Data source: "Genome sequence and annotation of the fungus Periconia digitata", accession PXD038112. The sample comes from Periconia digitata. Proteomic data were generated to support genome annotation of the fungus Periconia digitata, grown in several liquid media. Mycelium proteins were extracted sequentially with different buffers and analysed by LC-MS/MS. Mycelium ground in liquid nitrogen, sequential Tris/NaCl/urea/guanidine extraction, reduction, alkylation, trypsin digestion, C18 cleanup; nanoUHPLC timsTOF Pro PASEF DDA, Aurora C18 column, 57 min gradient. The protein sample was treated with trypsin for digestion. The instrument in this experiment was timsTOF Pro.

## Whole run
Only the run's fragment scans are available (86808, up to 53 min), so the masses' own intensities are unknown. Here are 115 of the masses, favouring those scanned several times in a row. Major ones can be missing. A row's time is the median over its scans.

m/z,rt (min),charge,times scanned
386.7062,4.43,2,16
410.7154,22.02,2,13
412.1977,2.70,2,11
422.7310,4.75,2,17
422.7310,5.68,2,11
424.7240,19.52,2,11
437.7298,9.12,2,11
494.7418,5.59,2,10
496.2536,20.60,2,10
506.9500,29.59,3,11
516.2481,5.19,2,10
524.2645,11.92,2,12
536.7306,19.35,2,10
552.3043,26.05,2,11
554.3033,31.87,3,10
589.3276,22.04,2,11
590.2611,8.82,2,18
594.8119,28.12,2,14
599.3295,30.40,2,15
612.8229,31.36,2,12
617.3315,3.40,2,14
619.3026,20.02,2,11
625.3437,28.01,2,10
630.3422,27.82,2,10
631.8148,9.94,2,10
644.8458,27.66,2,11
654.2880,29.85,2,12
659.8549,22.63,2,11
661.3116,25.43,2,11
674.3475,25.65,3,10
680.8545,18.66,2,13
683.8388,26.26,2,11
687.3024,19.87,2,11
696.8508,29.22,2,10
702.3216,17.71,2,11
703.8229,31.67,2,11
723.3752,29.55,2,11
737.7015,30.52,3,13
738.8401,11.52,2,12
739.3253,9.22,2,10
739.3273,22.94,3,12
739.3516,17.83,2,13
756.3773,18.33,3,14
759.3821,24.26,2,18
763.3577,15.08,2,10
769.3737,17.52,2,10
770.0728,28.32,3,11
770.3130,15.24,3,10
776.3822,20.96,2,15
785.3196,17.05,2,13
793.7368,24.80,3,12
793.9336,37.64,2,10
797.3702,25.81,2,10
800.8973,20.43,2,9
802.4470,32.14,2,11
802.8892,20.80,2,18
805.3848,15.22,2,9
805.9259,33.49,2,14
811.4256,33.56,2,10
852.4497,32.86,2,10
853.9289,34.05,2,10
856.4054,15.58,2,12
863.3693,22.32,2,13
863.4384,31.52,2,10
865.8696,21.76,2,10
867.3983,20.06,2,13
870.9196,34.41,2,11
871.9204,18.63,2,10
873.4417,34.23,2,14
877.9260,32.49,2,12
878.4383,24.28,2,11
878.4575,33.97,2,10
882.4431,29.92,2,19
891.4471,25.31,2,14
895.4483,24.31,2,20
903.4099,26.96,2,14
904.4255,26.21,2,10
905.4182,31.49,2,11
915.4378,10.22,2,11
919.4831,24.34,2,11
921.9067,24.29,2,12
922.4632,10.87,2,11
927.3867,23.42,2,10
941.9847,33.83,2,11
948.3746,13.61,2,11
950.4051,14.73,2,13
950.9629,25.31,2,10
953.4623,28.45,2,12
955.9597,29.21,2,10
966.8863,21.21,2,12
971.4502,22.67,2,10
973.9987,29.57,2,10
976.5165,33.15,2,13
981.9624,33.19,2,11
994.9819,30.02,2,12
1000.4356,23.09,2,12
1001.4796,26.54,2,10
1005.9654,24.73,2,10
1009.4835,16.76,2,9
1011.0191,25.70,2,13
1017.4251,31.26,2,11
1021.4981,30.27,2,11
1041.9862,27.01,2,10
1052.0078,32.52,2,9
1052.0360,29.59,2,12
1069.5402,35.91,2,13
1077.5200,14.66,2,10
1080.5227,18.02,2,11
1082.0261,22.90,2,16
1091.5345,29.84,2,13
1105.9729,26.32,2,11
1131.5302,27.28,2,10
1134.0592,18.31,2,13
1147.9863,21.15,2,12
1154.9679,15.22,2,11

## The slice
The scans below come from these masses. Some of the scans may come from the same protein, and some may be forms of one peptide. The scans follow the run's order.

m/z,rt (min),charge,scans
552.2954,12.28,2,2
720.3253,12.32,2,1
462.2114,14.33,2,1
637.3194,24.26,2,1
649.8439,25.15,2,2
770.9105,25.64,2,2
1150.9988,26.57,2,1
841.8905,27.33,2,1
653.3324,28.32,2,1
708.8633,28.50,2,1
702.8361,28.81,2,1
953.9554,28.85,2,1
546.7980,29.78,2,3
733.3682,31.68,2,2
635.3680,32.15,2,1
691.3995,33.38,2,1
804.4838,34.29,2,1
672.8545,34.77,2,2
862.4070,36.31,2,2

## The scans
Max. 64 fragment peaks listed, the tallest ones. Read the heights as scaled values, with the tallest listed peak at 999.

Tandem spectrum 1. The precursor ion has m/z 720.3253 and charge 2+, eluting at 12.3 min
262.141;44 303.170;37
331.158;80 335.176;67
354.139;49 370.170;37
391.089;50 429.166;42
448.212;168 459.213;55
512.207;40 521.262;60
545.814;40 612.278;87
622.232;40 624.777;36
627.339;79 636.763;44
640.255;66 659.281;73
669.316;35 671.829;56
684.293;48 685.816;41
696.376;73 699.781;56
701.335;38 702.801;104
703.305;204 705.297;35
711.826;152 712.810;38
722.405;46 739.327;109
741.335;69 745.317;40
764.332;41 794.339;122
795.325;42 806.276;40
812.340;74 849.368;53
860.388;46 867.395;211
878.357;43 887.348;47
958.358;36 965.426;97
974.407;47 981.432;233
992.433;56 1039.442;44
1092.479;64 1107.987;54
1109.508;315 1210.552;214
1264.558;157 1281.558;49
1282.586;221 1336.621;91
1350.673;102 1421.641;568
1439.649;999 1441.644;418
Peak labels:
| m/z | ion |
|---|---|
| 262.141 | y2 |
| 448.212 | y3 |
| 739.327 | y5 |
| 867.395 | y6 |
| 981.432 | y7 |
| 1109.508 | y8 |
| 1210.552 | y9 |
| 1281.558 | y10 |
| 331.158 | b4 |
| 459.213 | b5 |
| 701.335 | b7 |
| 992.433 | b9 |
| 849.368 | y6-H2O |
| 1092.479 | y8-NH3 |
| 1264.558 | y10-NH3 |
| 684.293 | b7-NH3 |
| 812.340 | b8-NH3 |
| 974.407 | b9-H2O |
| 711.826 | precursor-NH3++ |
| 1439.649 | precursor |
Plausible peptides:
1. ASATQNQQYWDK (0.99)
From: tRNA ligase (PDIGIT_LOCUS1075, A0A9W4XDN9)

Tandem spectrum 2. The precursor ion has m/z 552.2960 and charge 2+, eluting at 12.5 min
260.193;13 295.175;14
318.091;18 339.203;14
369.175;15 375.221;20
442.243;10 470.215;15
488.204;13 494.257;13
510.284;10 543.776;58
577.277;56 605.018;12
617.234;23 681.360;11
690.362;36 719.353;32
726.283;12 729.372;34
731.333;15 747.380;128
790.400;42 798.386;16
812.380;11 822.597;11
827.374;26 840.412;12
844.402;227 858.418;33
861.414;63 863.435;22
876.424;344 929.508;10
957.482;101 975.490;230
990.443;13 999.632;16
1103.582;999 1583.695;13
Peak labels:
| m/z | ion |
|---|---|
| 260.193 | y2 |
| 375.221 | y3 |
| 577.277 | y5 |
| 690.362 | y6 |
| 747.380 | y7 |
| 876.424 | y8 |
| 975.490 | y9 |
| 729.372 | b7 |
| 844.402 | b8 |
| 957.482 | b9 |
| 858.418 | y8-H2O |
| 339.203 | b3-H2O |
| 510.284 | b5-NH3 |
| 827.374 | b8-NH3 |
| 1103.582 | precursor |
| 318.091 | internal SDD |
Plausible peptides:
1. KVEGISDDLK (0.99)
From: proline--tRNA ligase (PDIGIT_LOCUS1736, A0A9W4XHH2)

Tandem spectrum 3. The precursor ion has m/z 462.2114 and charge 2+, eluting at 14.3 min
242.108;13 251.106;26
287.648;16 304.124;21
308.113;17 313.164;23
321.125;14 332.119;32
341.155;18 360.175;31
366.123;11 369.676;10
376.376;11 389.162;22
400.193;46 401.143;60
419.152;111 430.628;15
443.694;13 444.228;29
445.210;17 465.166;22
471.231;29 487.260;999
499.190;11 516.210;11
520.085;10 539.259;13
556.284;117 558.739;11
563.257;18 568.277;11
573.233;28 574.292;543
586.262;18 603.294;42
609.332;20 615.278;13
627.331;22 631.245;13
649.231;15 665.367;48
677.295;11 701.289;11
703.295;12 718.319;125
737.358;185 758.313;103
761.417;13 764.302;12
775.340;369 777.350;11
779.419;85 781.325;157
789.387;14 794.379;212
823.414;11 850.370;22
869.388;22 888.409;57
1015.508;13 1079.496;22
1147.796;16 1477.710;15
Peak labels:
| m/z | ion |
|---|---|
| 487.260 | y4 |
| 574.292 | y5 |
| 287.648 | y5++ |
| 737.358 | y6 |
| 794.379 | y7 |
| 556.284 | y5-H2O |
| 360.175 | y6-H2O++ |
| 777.350 | y7-NH3 |
| 332.119 | b3-H2O |
| 419.152 | b4-H2O |
| 516.210 | b5-H2O |
| 573.233 | b6-H2O |
| 341.155 | internal PGW |
Plausible peptides:
1. EGYSPGWK (0.99)
From: proline--tRNA ligase (PDIGIT_LOCUS1736, A0A9W4XHH2)

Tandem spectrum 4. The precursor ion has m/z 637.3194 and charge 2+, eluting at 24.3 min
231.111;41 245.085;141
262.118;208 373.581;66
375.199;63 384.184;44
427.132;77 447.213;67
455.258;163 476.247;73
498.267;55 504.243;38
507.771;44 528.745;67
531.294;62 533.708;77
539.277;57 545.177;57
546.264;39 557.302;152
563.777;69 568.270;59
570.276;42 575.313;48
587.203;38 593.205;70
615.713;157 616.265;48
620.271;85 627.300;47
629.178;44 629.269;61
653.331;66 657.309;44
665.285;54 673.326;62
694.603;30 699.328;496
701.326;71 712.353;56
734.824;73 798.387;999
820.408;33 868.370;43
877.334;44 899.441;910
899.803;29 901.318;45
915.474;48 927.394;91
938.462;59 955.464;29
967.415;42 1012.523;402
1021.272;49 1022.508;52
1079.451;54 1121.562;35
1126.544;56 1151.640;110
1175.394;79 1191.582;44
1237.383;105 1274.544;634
Peak labels:
| m/z | ion |
|---|---|
| 455.258 | y4 |
| 570.276 | y5 |
| 699.328 | y6 |
| 798.387 | y7 |
| 899.441 | y8 |
| 1012.523 | y9 |
| 563.777 | y10++ |
| 262.118 | b2 |
| 375.199 | b3 |
| 476.247 | b4 |
| 575.313 | b5 |
| 557.302 | b5-H2O |
Plausible peptides:
1. FNITVEDPNPK (0.99)
From: proline--tRNA ligase (PDIGIT_LOCUS1736, A0A9W4XHH2)

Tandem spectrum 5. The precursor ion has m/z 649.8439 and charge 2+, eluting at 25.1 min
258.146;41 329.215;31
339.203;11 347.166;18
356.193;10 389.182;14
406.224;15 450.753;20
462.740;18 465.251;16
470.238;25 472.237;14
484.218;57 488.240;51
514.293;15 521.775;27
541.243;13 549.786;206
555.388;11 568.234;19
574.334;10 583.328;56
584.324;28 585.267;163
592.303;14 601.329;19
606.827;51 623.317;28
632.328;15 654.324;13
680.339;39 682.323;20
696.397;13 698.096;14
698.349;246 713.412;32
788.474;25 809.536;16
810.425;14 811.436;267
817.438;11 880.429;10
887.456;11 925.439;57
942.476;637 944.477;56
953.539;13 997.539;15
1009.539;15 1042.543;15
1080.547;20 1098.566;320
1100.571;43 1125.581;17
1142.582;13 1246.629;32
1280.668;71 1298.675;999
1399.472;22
Peak labels:
| m/z | ion |
|---|---|
| 347.166 | y3 |
| 484.218 | y4 |
| 585.267 | y5 |
| 698.349 | y6 |
| 811.436 | y7 |
| 406.224 | y7++ |
| 942.476 | y8 |
| 1098.566 | y10 |
| 549.786 | y10++ |
| 258.146 | b3 |
| 601.329 | b6 |
| 1009.539 | b10 |
| 568.234 | y5-NH3 |
| 680.339 | y6-H2O |
| 925.439 | y8-NH3 |
| 462.740 | y8-H2O++ |
| 1080.547 | y10-H2O |
| 339.203 | b4-H2O |
| 470.238 | b5-H2O |
| 583.328 | b6-H2O |
| 696.397 | b7-H2O |
| 1298.675 | precursor |
Plausible peptides:
1. SIGVMILTHGDR (0.99)
From: proline--tRNA ligase (PDIGIT_LOCUS1736, A0A9W4XHH2)

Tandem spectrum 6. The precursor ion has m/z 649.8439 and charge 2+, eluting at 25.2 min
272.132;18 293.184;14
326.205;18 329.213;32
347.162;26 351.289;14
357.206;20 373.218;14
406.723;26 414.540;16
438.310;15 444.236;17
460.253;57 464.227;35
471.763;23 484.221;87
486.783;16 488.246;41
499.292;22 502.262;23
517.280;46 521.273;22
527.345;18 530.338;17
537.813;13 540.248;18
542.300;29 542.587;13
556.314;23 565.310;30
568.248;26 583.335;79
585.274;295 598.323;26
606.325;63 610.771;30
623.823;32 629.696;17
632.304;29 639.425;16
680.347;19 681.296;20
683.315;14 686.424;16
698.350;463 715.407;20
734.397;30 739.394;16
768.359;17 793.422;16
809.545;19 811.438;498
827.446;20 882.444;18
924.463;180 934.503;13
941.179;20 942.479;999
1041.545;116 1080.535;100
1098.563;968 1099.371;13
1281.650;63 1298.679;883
The same precursor as scan 5 and at about the same time. The peaks in common include that scan's y3, y4, y5, y6, y7, y8 and y10.
Peak labels:
| m/z | ion |
|---|---|
| 347.162 | y3 |
| 484.221 | y4 |
| 585.274 | y5 |
| 698.350 | y6 |
| 811.438 | y7 |
| 942.479 | y8 |
| 1041.545 | y9 |
| 521.273 | y9++ |
| 1098.563 | y10 |
| 606.325 | y11++ |
| 357.206 | b4 |
| 488.246 | b5 |
| 272.132 | y2-H2O |
| 568.248 | y5-NH3 |
| 680.347 | y6-H2O |
| 793.422 | y7-H2O |
| 924.463 | y8-H2O |
| 1080.535 | y10-H2O |
| 583.335 | b6-H2O |
| 934.503 | b9-H2O |
| 329.213 | a4 |
| 460.253 | a5 |
| 1298.679 | precursor |
Plausible peptides:
1. SIGVMILTHGDR (0.99)
From: proline--tRNA ligase (PDIGIT_LOCUS1736, A0A9W4XHH2)

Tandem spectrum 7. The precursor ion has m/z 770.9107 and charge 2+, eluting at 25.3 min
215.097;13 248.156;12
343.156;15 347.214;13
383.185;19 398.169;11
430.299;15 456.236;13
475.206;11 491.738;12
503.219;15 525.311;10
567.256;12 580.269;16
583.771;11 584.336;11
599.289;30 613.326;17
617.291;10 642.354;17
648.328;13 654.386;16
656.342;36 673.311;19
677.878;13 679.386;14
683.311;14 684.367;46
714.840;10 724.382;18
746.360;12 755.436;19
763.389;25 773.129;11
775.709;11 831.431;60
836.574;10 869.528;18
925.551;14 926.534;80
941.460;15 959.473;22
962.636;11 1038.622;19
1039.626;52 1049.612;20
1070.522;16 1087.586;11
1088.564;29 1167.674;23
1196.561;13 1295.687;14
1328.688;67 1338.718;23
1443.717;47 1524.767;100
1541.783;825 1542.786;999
Peak labels:
| m/z | ion |
|---|---|
| 430.299 | y4 |
| 654.386 | y6 |
| 755.436 | y7 |
| 925.551 | y9 |
| 1038.622 | y10 |
| 1167.674 | y11 |
| 584.336 | y11++ |
| 673.311 | b7 |
Plausible peptides:
1. STANELGLTSHIIGK (0.90)
From: 3-ketoacyl-CoA thiolase B (PDIGIT_LOCUS13540, A0A9W4URZ1)

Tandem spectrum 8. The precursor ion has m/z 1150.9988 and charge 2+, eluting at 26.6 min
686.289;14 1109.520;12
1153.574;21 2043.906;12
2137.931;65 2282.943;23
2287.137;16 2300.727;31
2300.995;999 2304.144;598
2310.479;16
Peak labels:
| m/z | ion |
|---|---|
| 1109.520 | y11 |
| 2300.995 | precursor |
Plausible peptides:
1. SDGTSTAGNSSQVSDGASAALMMR (0.60)
From: 3-ketoacyl-CoA thiolase B (PDIGIT_LOCUS13540, A0A9W4URZ1), if the peptide is right

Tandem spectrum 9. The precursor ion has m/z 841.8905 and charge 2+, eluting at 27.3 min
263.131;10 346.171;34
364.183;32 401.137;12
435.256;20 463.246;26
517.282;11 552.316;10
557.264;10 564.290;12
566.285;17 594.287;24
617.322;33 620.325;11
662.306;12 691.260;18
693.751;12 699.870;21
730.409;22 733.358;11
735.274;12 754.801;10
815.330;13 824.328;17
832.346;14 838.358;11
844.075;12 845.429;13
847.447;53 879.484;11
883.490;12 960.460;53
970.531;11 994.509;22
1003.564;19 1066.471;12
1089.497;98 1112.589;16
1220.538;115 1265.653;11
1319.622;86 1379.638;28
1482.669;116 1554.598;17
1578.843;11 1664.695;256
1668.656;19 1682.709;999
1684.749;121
Peak labels:
| m/z | ion |
|---|---|
| 617.322 | y5 |
| 730.409 | y6 |
| 845.429 | y7 |
| 960.460 | y8 |
| 1089.497 | y9 |
| 1220.538 | y10 |
| 1319.622 | y11 |
| 1482.669 | y12 |
| 364.183 | b3 |
| 463.246 | b4 |
| 594.287 | b5 |
| 838.358 | b7 |
| 1066.471 | b9 |
| 346.171 | b3-H2O |
| 435.256 | a4 |
Plausible peptides:
1. VTYVMEDDIDQVQK (0.99)
From: tRNA ligase (PDIGIT_LOCUS1075, A0A9W4XDN9)

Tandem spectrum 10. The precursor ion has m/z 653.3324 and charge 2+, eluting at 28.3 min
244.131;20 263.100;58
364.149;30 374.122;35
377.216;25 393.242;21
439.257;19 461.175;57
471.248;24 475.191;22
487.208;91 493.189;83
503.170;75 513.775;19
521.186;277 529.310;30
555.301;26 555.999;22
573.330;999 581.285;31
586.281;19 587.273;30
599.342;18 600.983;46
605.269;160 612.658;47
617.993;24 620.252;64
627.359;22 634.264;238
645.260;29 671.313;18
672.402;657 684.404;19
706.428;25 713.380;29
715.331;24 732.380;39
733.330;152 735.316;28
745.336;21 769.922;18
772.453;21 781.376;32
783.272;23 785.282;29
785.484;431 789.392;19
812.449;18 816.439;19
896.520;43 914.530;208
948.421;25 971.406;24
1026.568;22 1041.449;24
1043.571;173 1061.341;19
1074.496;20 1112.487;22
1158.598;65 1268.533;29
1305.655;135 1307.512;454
Peak labels:
| m/z | ion |
|---|---|
| 377.216 | y3 |
| 573.330 | y5 |
| 672.402 | y6 |
| 785.484 | y7 |
| 393.242 | y7++ |
| 914.530 | y8 |
| 1043.571 | y9 |
| 1158.598 | y10 |
| 263.100 | b2 |
| 521.186 | b4 |
| 634.264 | b5 |
| 733.330 | b6 |
| 896.520 | y8-H2O |
| 513.775 | y9-NH3++ |
| 503.170 | b4-H2O |
| 715.331 | b6-H2O |
| 364.149 | a3 |
| 493.189 | a4 |
| 1305.655 | precursor |
Plausible peptides:
1. FDEEIVPVTTR (0.99)
From: 3-ketoacyl-CoA thiolase B (PDIGIT_LOCUS13540, A0A9W4URZ1)

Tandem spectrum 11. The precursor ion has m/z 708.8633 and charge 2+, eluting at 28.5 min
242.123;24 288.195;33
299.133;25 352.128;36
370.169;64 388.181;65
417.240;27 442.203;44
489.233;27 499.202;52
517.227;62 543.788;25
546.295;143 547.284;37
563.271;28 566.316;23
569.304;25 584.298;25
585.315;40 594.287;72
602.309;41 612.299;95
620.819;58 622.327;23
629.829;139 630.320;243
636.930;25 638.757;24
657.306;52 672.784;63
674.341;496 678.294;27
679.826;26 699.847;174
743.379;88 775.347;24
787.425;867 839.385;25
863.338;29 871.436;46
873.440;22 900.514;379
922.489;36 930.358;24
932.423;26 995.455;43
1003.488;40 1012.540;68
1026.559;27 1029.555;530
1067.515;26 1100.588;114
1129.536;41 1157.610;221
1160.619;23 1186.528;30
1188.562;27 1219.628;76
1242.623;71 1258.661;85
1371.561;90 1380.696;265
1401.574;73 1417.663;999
Peak labels:
| m/z | ion |
|---|---|
| 417.240 | y3 |
| 546.295 | y4 |
| 674.341 | y5 |
| 787.425 | y6 |
| 900.514 | y7 |
| 1029.555 | y8 |
| 1100.588 | y9 |
| 1157.610 | y10 |
| 1258.661 | y11 |
| 629.829 | y11++ |
| 388.181 | b5 |
| 517.227 | b6 |
| 630.320 | b7 |
| 743.379 | b8 |
| 871.436 | b9 |
| 1129.536 | b11 |
| 1242.623 | b12 |
| 1012.540 | y8-NH3 |
| 620.819 | y11-H2O++ |
| 299.133 | b4-H2O |
| 370.169 | b5-H2O |
| 612.299 | b7-H2O |
| 602.309 | a7 |
Plausible peptides:
1. GTTGAEIIQEELR (0.99)
From: tRNA ligase (PDIGIT_LOCUS1075, A0A9W4XDN9)

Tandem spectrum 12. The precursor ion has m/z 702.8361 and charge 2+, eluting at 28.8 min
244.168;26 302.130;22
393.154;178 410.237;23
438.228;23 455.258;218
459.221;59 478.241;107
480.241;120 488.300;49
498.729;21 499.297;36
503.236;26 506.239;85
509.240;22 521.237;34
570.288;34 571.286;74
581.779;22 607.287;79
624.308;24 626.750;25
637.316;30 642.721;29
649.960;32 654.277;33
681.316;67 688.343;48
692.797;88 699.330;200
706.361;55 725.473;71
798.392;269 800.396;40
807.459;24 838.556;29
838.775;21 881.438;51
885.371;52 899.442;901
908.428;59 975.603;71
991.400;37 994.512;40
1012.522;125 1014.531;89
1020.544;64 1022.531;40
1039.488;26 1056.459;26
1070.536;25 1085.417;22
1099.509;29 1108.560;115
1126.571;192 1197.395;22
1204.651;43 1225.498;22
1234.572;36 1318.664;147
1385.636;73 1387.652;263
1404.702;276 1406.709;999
Against scan 4, this peptide measures about 131.03 Da heavier. Recurring here: that scan's y4, y5, y6, y7, y8 and y9. Moved by the same mass: that scan's b2 to 393.154 (b3 here), b3 to 506.239 (b4 here), b4 to 607.287 (b5 here), b5 to 706.361 (b6 here).
Peak labels:
| m/z | ion |
|---|---|
| 244.168 | y2 |
| 455.258 | y4 |
| 570.288 | y5 |
| 699.330 | y6 |
| 798.392 | y7 |
| 899.442 | y8 |
| 1012.522 | y9 |
| 1126.571 | y10 |
| 637.316 | y11++ |
| 393.154 | b3 |
| 506.239 | b4 |
| 607.287 | b5 |
| 706.361 | b6 |
| 438.228 | y4-NH3 |
| 681.316 | y6-H2O |
| 881.438 | y8-H2O |
| 994.512 | y9-H2O |
| 1108.560 | y10-H2O |
| 688.343 | b6-H2O |
Plausible peptides:
1. MFNITVEDPNPK (0.99)
From: proline--tRNA ligase (PDIGIT_LOCUS1736, A0A9W4XHH2)

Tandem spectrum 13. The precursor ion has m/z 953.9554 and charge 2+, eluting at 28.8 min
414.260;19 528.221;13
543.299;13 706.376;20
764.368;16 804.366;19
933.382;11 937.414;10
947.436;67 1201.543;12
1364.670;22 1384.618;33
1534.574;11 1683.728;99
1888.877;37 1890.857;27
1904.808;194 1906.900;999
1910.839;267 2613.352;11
Peak labels:
| m/z | ion |
|---|---|
| 706.376 | y6 |
| 1364.670 | y14 |
| 804.366 | y16++ |
| 1201.543 | b12 |
Plausible peptides:
1. WLNEGSGGETGIYEAPVK (0.60)
From: tRNA ligase (PDIGIT_LOCUS1075, A0A9W4XDN9), if the peptide is right

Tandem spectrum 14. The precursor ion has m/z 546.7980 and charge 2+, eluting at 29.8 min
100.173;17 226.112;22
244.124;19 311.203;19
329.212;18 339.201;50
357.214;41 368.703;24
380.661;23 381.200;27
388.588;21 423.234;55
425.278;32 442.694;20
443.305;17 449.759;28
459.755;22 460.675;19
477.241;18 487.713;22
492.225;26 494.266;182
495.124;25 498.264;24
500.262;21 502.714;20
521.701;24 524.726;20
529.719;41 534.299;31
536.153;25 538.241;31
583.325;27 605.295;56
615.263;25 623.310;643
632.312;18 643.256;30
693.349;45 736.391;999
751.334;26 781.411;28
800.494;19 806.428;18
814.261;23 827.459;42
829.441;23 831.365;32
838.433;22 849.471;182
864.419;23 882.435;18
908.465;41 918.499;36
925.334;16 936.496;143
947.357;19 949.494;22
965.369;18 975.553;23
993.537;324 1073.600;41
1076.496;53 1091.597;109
Peak labels:
| m/z | ion |
|---|---|
| 423.234 | y3 |
| 494.266 | y4 |
| 623.310 | y5 |
| 736.391 | y6 |
| 368.703 | y6++ |
| 849.471 | y7 |
| 993.537 | y9 |
| 357.214 | b4 |
| 918.499 | b9 |
| 477.241 | y4-NH3 |
| 605.295 | y5-H2O |
| 459.755 | y8-H2O++ |
| 339.201 | b4-H2O |
Plausible peptides:
1. VGSILEATFR (0.99)
From: tRNA ligase (PDIGIT_LOCUS1075, A0A9W4XDN9)

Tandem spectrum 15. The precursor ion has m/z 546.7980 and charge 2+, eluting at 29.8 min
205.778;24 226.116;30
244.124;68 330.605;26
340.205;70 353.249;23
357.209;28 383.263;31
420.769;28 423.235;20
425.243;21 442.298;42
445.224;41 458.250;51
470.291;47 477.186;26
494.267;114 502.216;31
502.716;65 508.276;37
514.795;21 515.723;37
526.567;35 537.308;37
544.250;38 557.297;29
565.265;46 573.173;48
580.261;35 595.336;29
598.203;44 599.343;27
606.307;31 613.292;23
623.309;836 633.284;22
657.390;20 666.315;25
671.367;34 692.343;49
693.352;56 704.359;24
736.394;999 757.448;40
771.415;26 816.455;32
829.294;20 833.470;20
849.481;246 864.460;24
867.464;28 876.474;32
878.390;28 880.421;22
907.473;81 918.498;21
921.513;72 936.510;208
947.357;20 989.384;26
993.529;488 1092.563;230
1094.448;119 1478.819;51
The same precursor as scan 14 and at about the same time. The peaks in common include scan 14's b4, b9, y3, y4, y5, y6, y7 and y9.
Peak labels:
| m/z | ion |
|---|---|
| 423.235 | y3 |
| 494.267 | y4 |
| 623.309 | y5 |
| 736.394 | y6 |
| 849.481 | y7 |
| 425.243 | y7++ |
| 936.510 | y8 |
| 993.529 | y9 |
| 244.124 | b3 |
| 357.209 | b4 |
| 470.291 | b5 |
| 599.343 | b6 |
| 771.415 | b8 |
| 918.498 | b9 |
| 226.116 | b3-H2O |
| 442.298 | a5 |
Plausible peptides:
1. VGSILEATFR (0.99)
From: tRNA ligase (PDIGIT_LOCUS1075, A0A9W4XDN9)

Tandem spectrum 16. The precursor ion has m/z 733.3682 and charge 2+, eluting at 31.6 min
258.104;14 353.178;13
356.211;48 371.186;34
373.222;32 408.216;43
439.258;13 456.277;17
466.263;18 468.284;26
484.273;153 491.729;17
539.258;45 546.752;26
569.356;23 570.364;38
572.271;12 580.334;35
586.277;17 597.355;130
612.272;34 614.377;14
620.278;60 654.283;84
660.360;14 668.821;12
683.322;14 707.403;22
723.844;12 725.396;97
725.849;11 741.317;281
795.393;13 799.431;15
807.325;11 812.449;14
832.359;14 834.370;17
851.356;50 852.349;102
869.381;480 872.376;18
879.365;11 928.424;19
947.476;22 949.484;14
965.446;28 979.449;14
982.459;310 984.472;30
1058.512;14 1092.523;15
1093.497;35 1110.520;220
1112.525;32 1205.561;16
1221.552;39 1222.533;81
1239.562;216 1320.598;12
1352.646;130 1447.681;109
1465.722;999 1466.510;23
Peak labels:
| m/z | ion |
|---|---|
| 408.216 | y3 |
| 539.258 | y4 |
| 654.283 | y5 |
| 741.317 | y6 |
| 869.381 | y7 |
| 982.459 | y8 |
| 491.729 | y8++ |
| 1110.520 | y9 |
| 1239.562 | y10 |
| 620.278 | y10++ |
| 1352.646 | y11 |
| 356.211 | b3 |
| 484.273 | b4 |
| 597.355 | b5 |
| 812.449 | b7 |
| 1058.512 | b9 |
| 1205.561 | b10 |
| 851.356 | y7-H2O |
| 852.349 | y7-NH3 |
| 965.446 | y8-NH3 |
| 1092.523 | y9-H2O |
| 1093.497 | y9-NH3 |
| 546.752 | y9-H2O++ |
| 1221.552 | y10-H2O |
| 1222.533 | y10-NH3 |
| 466.263 | b4-H2O |
| 580.334 | b5-NH3 |
| 707.403 | b6-H2O |
| 456.277 | a4 |
| 1465.722 | precursor |
| 258.104 | internal EQ |
Plausible peptides:
1. LLEQIQSDMFNK (0.99)
From: proline--tRNA ligase (PDIGIT_LOCUS1736, A0A9W4XHH2)

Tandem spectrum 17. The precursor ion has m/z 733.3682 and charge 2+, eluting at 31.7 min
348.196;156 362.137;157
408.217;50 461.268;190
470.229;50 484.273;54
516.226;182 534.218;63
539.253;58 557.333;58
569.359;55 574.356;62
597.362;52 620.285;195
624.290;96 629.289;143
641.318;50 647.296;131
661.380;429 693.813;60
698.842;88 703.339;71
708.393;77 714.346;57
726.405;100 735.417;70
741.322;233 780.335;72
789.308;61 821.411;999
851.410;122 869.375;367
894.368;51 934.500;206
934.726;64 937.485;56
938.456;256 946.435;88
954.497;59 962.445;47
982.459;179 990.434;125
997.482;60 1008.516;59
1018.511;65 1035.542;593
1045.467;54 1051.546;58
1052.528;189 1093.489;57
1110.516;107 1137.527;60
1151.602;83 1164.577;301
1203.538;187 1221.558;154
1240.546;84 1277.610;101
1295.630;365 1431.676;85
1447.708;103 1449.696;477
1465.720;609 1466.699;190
The same precursor as scan 16 and at about the same time. The peaks in common include scan 16's b5, y3, y4, y6, y7, y8, y9 and y10++.
Peak labels:
| m/z | ion |
|---|---|
| 408.217 | y3 |
| 539.253 | y4 |
| 741.322 | y6 |
| 869.375 | y7 |
| 982.459 | y8 |
| 1110.516 | y9 |
| 620.285 | y10++ |
| 484.273 | b4 |
| 597.362 | b5 |
| 1093.489 | y9-NH3 |
| 1221.558 | y10-H2O |
| 708.393 | b6-NH3 |
| 569.359 | a5 |
| 1465.720 | precursor |
Plausible peptides:
1. LLEQIQSDMFNK (0.99)
From: proline--tRNA ligase (PDIGIT_LOCUS1736, A0A9W4XHH2)

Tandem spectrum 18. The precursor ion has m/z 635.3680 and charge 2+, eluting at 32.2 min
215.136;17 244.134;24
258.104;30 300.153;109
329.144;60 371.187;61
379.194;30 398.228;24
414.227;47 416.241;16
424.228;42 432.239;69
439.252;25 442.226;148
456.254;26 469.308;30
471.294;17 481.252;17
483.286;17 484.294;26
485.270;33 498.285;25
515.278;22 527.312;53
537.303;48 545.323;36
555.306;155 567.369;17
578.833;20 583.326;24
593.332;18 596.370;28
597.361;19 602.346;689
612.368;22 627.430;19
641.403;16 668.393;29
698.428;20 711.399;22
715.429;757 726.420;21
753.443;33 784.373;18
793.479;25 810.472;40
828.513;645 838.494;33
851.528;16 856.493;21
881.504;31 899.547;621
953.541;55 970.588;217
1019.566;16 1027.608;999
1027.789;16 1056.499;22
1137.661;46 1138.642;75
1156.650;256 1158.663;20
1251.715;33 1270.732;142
Peak labels:
| m/z | ion |
|---|---|
| 432.239 | y4 |
| 545.323 | y5 |
| 602.346 | y6 |
| 715.429 | y7 |
| 828.513 | y8 |
| 899.547 | y9 |
| 970.588 | y10 |
| 1027.608 | y11 |
| 1156.650 | y12 |
| 578.833 | y12++ |
| 300.153 | b3 |
| 371.187 | b4 |
| 442.226 | b5 |
| 555.306 | b6 |
| 668.393 | b7 |
| 838.494 | b9 |
| 414.227 | y4-H2O |
| 527.312 | y5-H2O |
| 1138.642 | y12-H2O |
| 537.303 | b6-H2O |
| 215.136 | a2 |
| 258.104 | internal EGA |
| 329.144 | internal EGAA |
Plausible peptides:
1. IEGAALIGIDVAK (0.99)
From: proline--tRNA ligase (PDIGIT_LOCUS1736, A0A9W4XHH2)

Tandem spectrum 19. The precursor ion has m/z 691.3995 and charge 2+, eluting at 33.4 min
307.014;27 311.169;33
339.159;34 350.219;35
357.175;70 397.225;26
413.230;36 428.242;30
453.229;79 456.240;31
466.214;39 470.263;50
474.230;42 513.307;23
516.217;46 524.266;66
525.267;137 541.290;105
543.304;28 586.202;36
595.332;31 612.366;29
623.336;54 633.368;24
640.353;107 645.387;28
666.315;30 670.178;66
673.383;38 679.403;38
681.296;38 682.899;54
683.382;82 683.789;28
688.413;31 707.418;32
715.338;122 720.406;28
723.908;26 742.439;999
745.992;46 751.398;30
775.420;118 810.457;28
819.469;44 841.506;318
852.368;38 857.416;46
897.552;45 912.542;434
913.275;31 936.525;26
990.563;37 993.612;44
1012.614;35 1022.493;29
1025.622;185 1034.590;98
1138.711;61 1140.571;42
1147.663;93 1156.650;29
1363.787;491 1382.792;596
Peak labels:
| m/z | ion |
|---|---|
| 645.387 | y6 |
| 742.439 | y7 |
| 841.506 | y8 |
| 912.542 | y9 |
| 1025.622 | y10 |
| 1138.711 | y11 |
| 357.175 | b3 |
| 470.263 | b4 |
| 541.290 | b5 |
| 640.353 | b6 |
| 339.159 | b3-H2O |
| 453.229 | b4-NH3 |
| 524.266 | b5-NH3 |
| 623.336 | b6-NH3 |
| 612.366 | a6 |
Plausible peptides:
1. QDLLAVPVIQGTK (0.99)
From: proline--tRNA ligase (PDIGIT_LOCUS1736, A0A9W4XHH2)

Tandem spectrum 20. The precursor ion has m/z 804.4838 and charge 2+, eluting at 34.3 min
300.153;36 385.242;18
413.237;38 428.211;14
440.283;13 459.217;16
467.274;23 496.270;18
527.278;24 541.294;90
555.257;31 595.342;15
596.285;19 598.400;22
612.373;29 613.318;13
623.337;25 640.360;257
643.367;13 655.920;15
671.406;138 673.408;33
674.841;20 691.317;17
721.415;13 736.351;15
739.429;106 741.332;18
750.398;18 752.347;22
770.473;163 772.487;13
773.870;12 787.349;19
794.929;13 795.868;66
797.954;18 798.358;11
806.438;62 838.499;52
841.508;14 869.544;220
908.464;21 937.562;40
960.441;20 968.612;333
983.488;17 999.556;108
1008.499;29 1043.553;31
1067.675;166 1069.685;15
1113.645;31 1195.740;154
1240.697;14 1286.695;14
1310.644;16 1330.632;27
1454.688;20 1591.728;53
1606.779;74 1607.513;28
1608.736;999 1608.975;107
Peak labels:
| m/z | ion |
|---|---|
| 671.406 | y7 |
| 770.473 | y8 |
| 869.544 | y9 |
| 968.612 | y10 |
| 1067.675 | y11 |
| 1195.740 | y12 |
| 300.153 | b3 |
| 413.237 | b4 |
| 541.294 | b5 |
| 640.360 | b6 |
| 739.429 | b7 |
| 838.499 | b8 |
| 937.562 | b9 |
| 623.337 | b6-NH3 |
| 721.415 | b7-H2O |
| 385.242 | a4 |
| 440.283 | internal IQVV |
Plausible peptides:
1. VAEIQVVVVPVGVTAK (0.90)
From: proline--tRNA ligase (PDIGIT_LOCUS1736, A0A9W4XHH2)

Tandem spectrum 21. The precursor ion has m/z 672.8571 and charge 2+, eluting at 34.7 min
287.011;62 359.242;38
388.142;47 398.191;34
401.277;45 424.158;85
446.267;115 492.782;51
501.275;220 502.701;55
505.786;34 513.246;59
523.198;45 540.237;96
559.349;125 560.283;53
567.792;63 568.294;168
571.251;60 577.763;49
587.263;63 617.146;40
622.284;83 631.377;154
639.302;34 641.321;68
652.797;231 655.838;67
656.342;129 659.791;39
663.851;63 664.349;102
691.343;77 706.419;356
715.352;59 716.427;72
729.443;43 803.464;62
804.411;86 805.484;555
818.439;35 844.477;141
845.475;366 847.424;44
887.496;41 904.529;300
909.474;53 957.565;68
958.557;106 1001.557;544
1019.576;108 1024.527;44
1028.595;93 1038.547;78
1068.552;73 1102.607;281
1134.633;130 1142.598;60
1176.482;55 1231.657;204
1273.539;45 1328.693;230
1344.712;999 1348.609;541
Peak labels:
| m/z | ion |
|---|---|
| 446.267 | y4 |
| 559.349 | y5 |
| 706.419 | y6 |
| 805.484 | y7 |
| 1019.576 | y9 |
| 540.237 | b5 |
| 639.302 | b6 |
| 1001.557 | y9-H2O |
| 663.851 | precursor-H2O++ |
| 664.349 | precursor-NH3++ |
| 1344.712 | precursor |
Plausible peptides:
1. NPNDVVFLSALR (0.90)
From: 3-ketoacyl-CoA thiolase B (PDIGIT_LOCUS13540, A0A9W4URZ1)

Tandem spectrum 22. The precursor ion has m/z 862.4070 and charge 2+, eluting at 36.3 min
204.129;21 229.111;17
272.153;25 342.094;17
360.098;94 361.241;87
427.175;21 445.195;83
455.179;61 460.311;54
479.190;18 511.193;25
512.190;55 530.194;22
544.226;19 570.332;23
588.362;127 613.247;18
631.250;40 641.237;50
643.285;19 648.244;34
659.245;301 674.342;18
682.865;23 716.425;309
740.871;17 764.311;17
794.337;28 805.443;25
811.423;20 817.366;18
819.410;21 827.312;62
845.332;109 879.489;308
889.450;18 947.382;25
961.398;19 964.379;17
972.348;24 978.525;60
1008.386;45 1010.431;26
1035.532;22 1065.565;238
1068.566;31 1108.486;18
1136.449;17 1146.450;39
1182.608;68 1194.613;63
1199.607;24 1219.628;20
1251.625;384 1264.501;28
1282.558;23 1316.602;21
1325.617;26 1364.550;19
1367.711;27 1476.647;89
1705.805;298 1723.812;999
Peak labels:
| m/z | ion |
|---|---|
| 361.241 | y3 |
| 460.311 | y4 |
| 588.362 | y5 |
| 716.425 | y6 |
| 879.489 | y7 |
| 1065.565 | y8 |
| 1194.613 | y9 |
| 1251.625 | y10 |
| 682.865 | y11++ |
| 360.098 | b3 |
| 659.245 | b6 |
| 845.332 | b7 |
| 1008.386 | b8 |
| 1136.449 | b9 |
| 1264.501 | b10 |
| 1476.647 | b12 |
| 674.342 | y11-NH3++ |
| 342.094 | b3-H2O |
| 455.179 | b4-H2O |
| 512.190 | b5-H2O |
| 641.237 | b6-H2O |
| 827.312 | b7-H2O |
| 631.250 | a6 |
| 1723.812 | precursor |
| 479.190 | internal EWY |
Plausible peptides:
1. EDDLGEWYQQVITK (0.99)
From: proline--tRNA ligase (PDIGIT_LOCUS1736, A0A9W4XHH2)

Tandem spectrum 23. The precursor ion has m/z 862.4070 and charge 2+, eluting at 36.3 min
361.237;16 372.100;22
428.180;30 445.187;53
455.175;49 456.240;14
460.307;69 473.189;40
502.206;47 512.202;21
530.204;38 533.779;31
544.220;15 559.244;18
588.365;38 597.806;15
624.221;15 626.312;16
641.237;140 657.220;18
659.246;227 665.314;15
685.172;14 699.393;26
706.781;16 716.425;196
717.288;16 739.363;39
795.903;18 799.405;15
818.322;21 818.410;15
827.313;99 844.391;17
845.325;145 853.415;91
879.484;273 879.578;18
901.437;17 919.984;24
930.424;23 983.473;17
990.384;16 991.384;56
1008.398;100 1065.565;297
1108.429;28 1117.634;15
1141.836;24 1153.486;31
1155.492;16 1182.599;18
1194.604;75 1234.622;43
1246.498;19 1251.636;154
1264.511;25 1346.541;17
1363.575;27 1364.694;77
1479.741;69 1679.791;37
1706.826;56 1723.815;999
Same precursor as scan 22 and at about the same time. Recurring here: that scan's y3, y4, y5, y6, y7, y8, y9 and y10.
Peak labels:
| m/z | ion |
|---|---|
| 361.237 | y3 |
| 460.307 | y4 |
| 588.365 | y5 |
| 716.425 | y6 |
| 879.484 | y7 |
| 1065.565 | y8 |
| 1194.604 | y9 |
| 597.806 | y9++ |
| 1251.636 | y10 |
| 626.312 | y10++ |
| 1364.694 | y11 |
| 1479.741 | y12 |
| 473.189 | b4 |
| 530.204 | b5 |
| 659.246 | b6 |
| 845.325 | b7 |
| 1008.398 | b8 |
| 1264.511 | b10 |
| 1363.575 | b11 |
| 699.393 | y6-NH3 |
| 1234.622 | y10-NH3 |
| 455.175 | b4-H2O |
| 512.202 | b5-H2O |
| 641.237 | b6-H2O |
| 827.313 | b7-H2O |
| 990.384 | b8-H2O |
| 1246.498 | b10-H2O |
| 1346.541 | b11-NH3 |
| 445.187 | a4 |
| 853.415 | precursor-H2O++ |
Plausible peptides:
1. EDDLGEWYQQVITK (0.99)
From: proline--tRNA ligase (PDIGIT_LOCUS1736, A0A9W4XHH2)

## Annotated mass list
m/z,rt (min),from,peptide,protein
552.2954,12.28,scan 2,KVEGISDDLK,proline--tRNA ligase (A0A9W4XHH2)
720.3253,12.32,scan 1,ASATQNQQYWDK,tRNA ligase (A0A9W4XDN9)
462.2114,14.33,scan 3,EGYSPGWK,proline--tRNA ligase (A0A9W4XHH2)
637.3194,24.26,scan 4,FNITVEDPNPK,proline--tRNA ligase (A0A9W4XHH2)
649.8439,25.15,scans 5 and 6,SIGVMILTHGDR,proline--tRNA ligase (A0A9W4XHH2)
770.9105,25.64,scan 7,STANELGLTSHIIGK,3-ketoacyl-CoA thiolase B (A0A9W4URZ1)
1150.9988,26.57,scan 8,SDGTSTAGNSSQVSDGASAALMMR (uncertain),"3-ketoacyl-CoA thiolase B (A0A9W4URZ1), if the peptide is right"
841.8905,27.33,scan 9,VTYVMEDDIDQVQK,tRNA ligase (A0A9W4XDN9)
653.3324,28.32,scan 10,FDEEIVPVTTR,3-ketoacyl-CoA thiolase B (A0A9W4URZ1)
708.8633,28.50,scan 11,GTTGAEIIQEELR,tRNA ligase (A0A9W4XDN9)
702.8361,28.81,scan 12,MFNITVEDPNPK,proline--tRNA ligase (A0A9W4XHH2)
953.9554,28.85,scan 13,WLNEGSGGETGIYEAPVK (uncertain),"tRNA ligase (A0A9W4XDN9), if the peptide is right"
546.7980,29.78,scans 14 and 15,VGSILEATFR,tRNA ligase (A0A9W4XDN9)
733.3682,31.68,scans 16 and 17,LLEQIQSDMFNK,proline--tRNA ligase (A0A9W4XHH2)
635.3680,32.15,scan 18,IEGAALIGIDVAK,proline--tRNA ligase (A0A9W4XHH2)
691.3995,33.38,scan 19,QDLLAVPVIQGTK,proline--tRNA ligase (A0A9W4XHH2)
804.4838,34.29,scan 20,VAEIQVVVVPVGVTAK,proline--tRNA ligase (A0A9W4XHH2)
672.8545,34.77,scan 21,NPNDVVFLSALR,3-ketoacyl-CoA thiolase B (A0A9W4URZ1)
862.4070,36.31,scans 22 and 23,EDDLGEWYQQVITK,proline--tRNA ligase (A0A9W4XHH2)

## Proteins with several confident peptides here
- Scans 1, 9, 11, 14 and 15: 4 peptides of tRNA ligase (PDIGIT_LOCUS1075, A0A9W4XDN9). These scans cover residues 300-313, 426-438, 704-713 and 744-755 of its 884 residues. Scan 13 may belong here too.
- Scans 2, 3, 4, 5, 6, 12, 16, 17, 18, 19, 20, 22 and 23: 10 peptides of proline--tRNA ligase (PDIGIT_LOCUS1736, A0A9W4XHH2). These scans cover residues 40-66, 230-242, 283-294, 315-326, 335-350, 362-371, 383-390 and 444-455 of its 560 residues.
- Scans 7, 10 and 21: 3 peptides of 3-ketoacyl-CoA thiolase B (PDIGIT_LOCUS13540, A0A9W4URZ1). These scans cover residues 16-27, 206-216 and 280-294 of its 414 residues. Scan 8 may belong here too.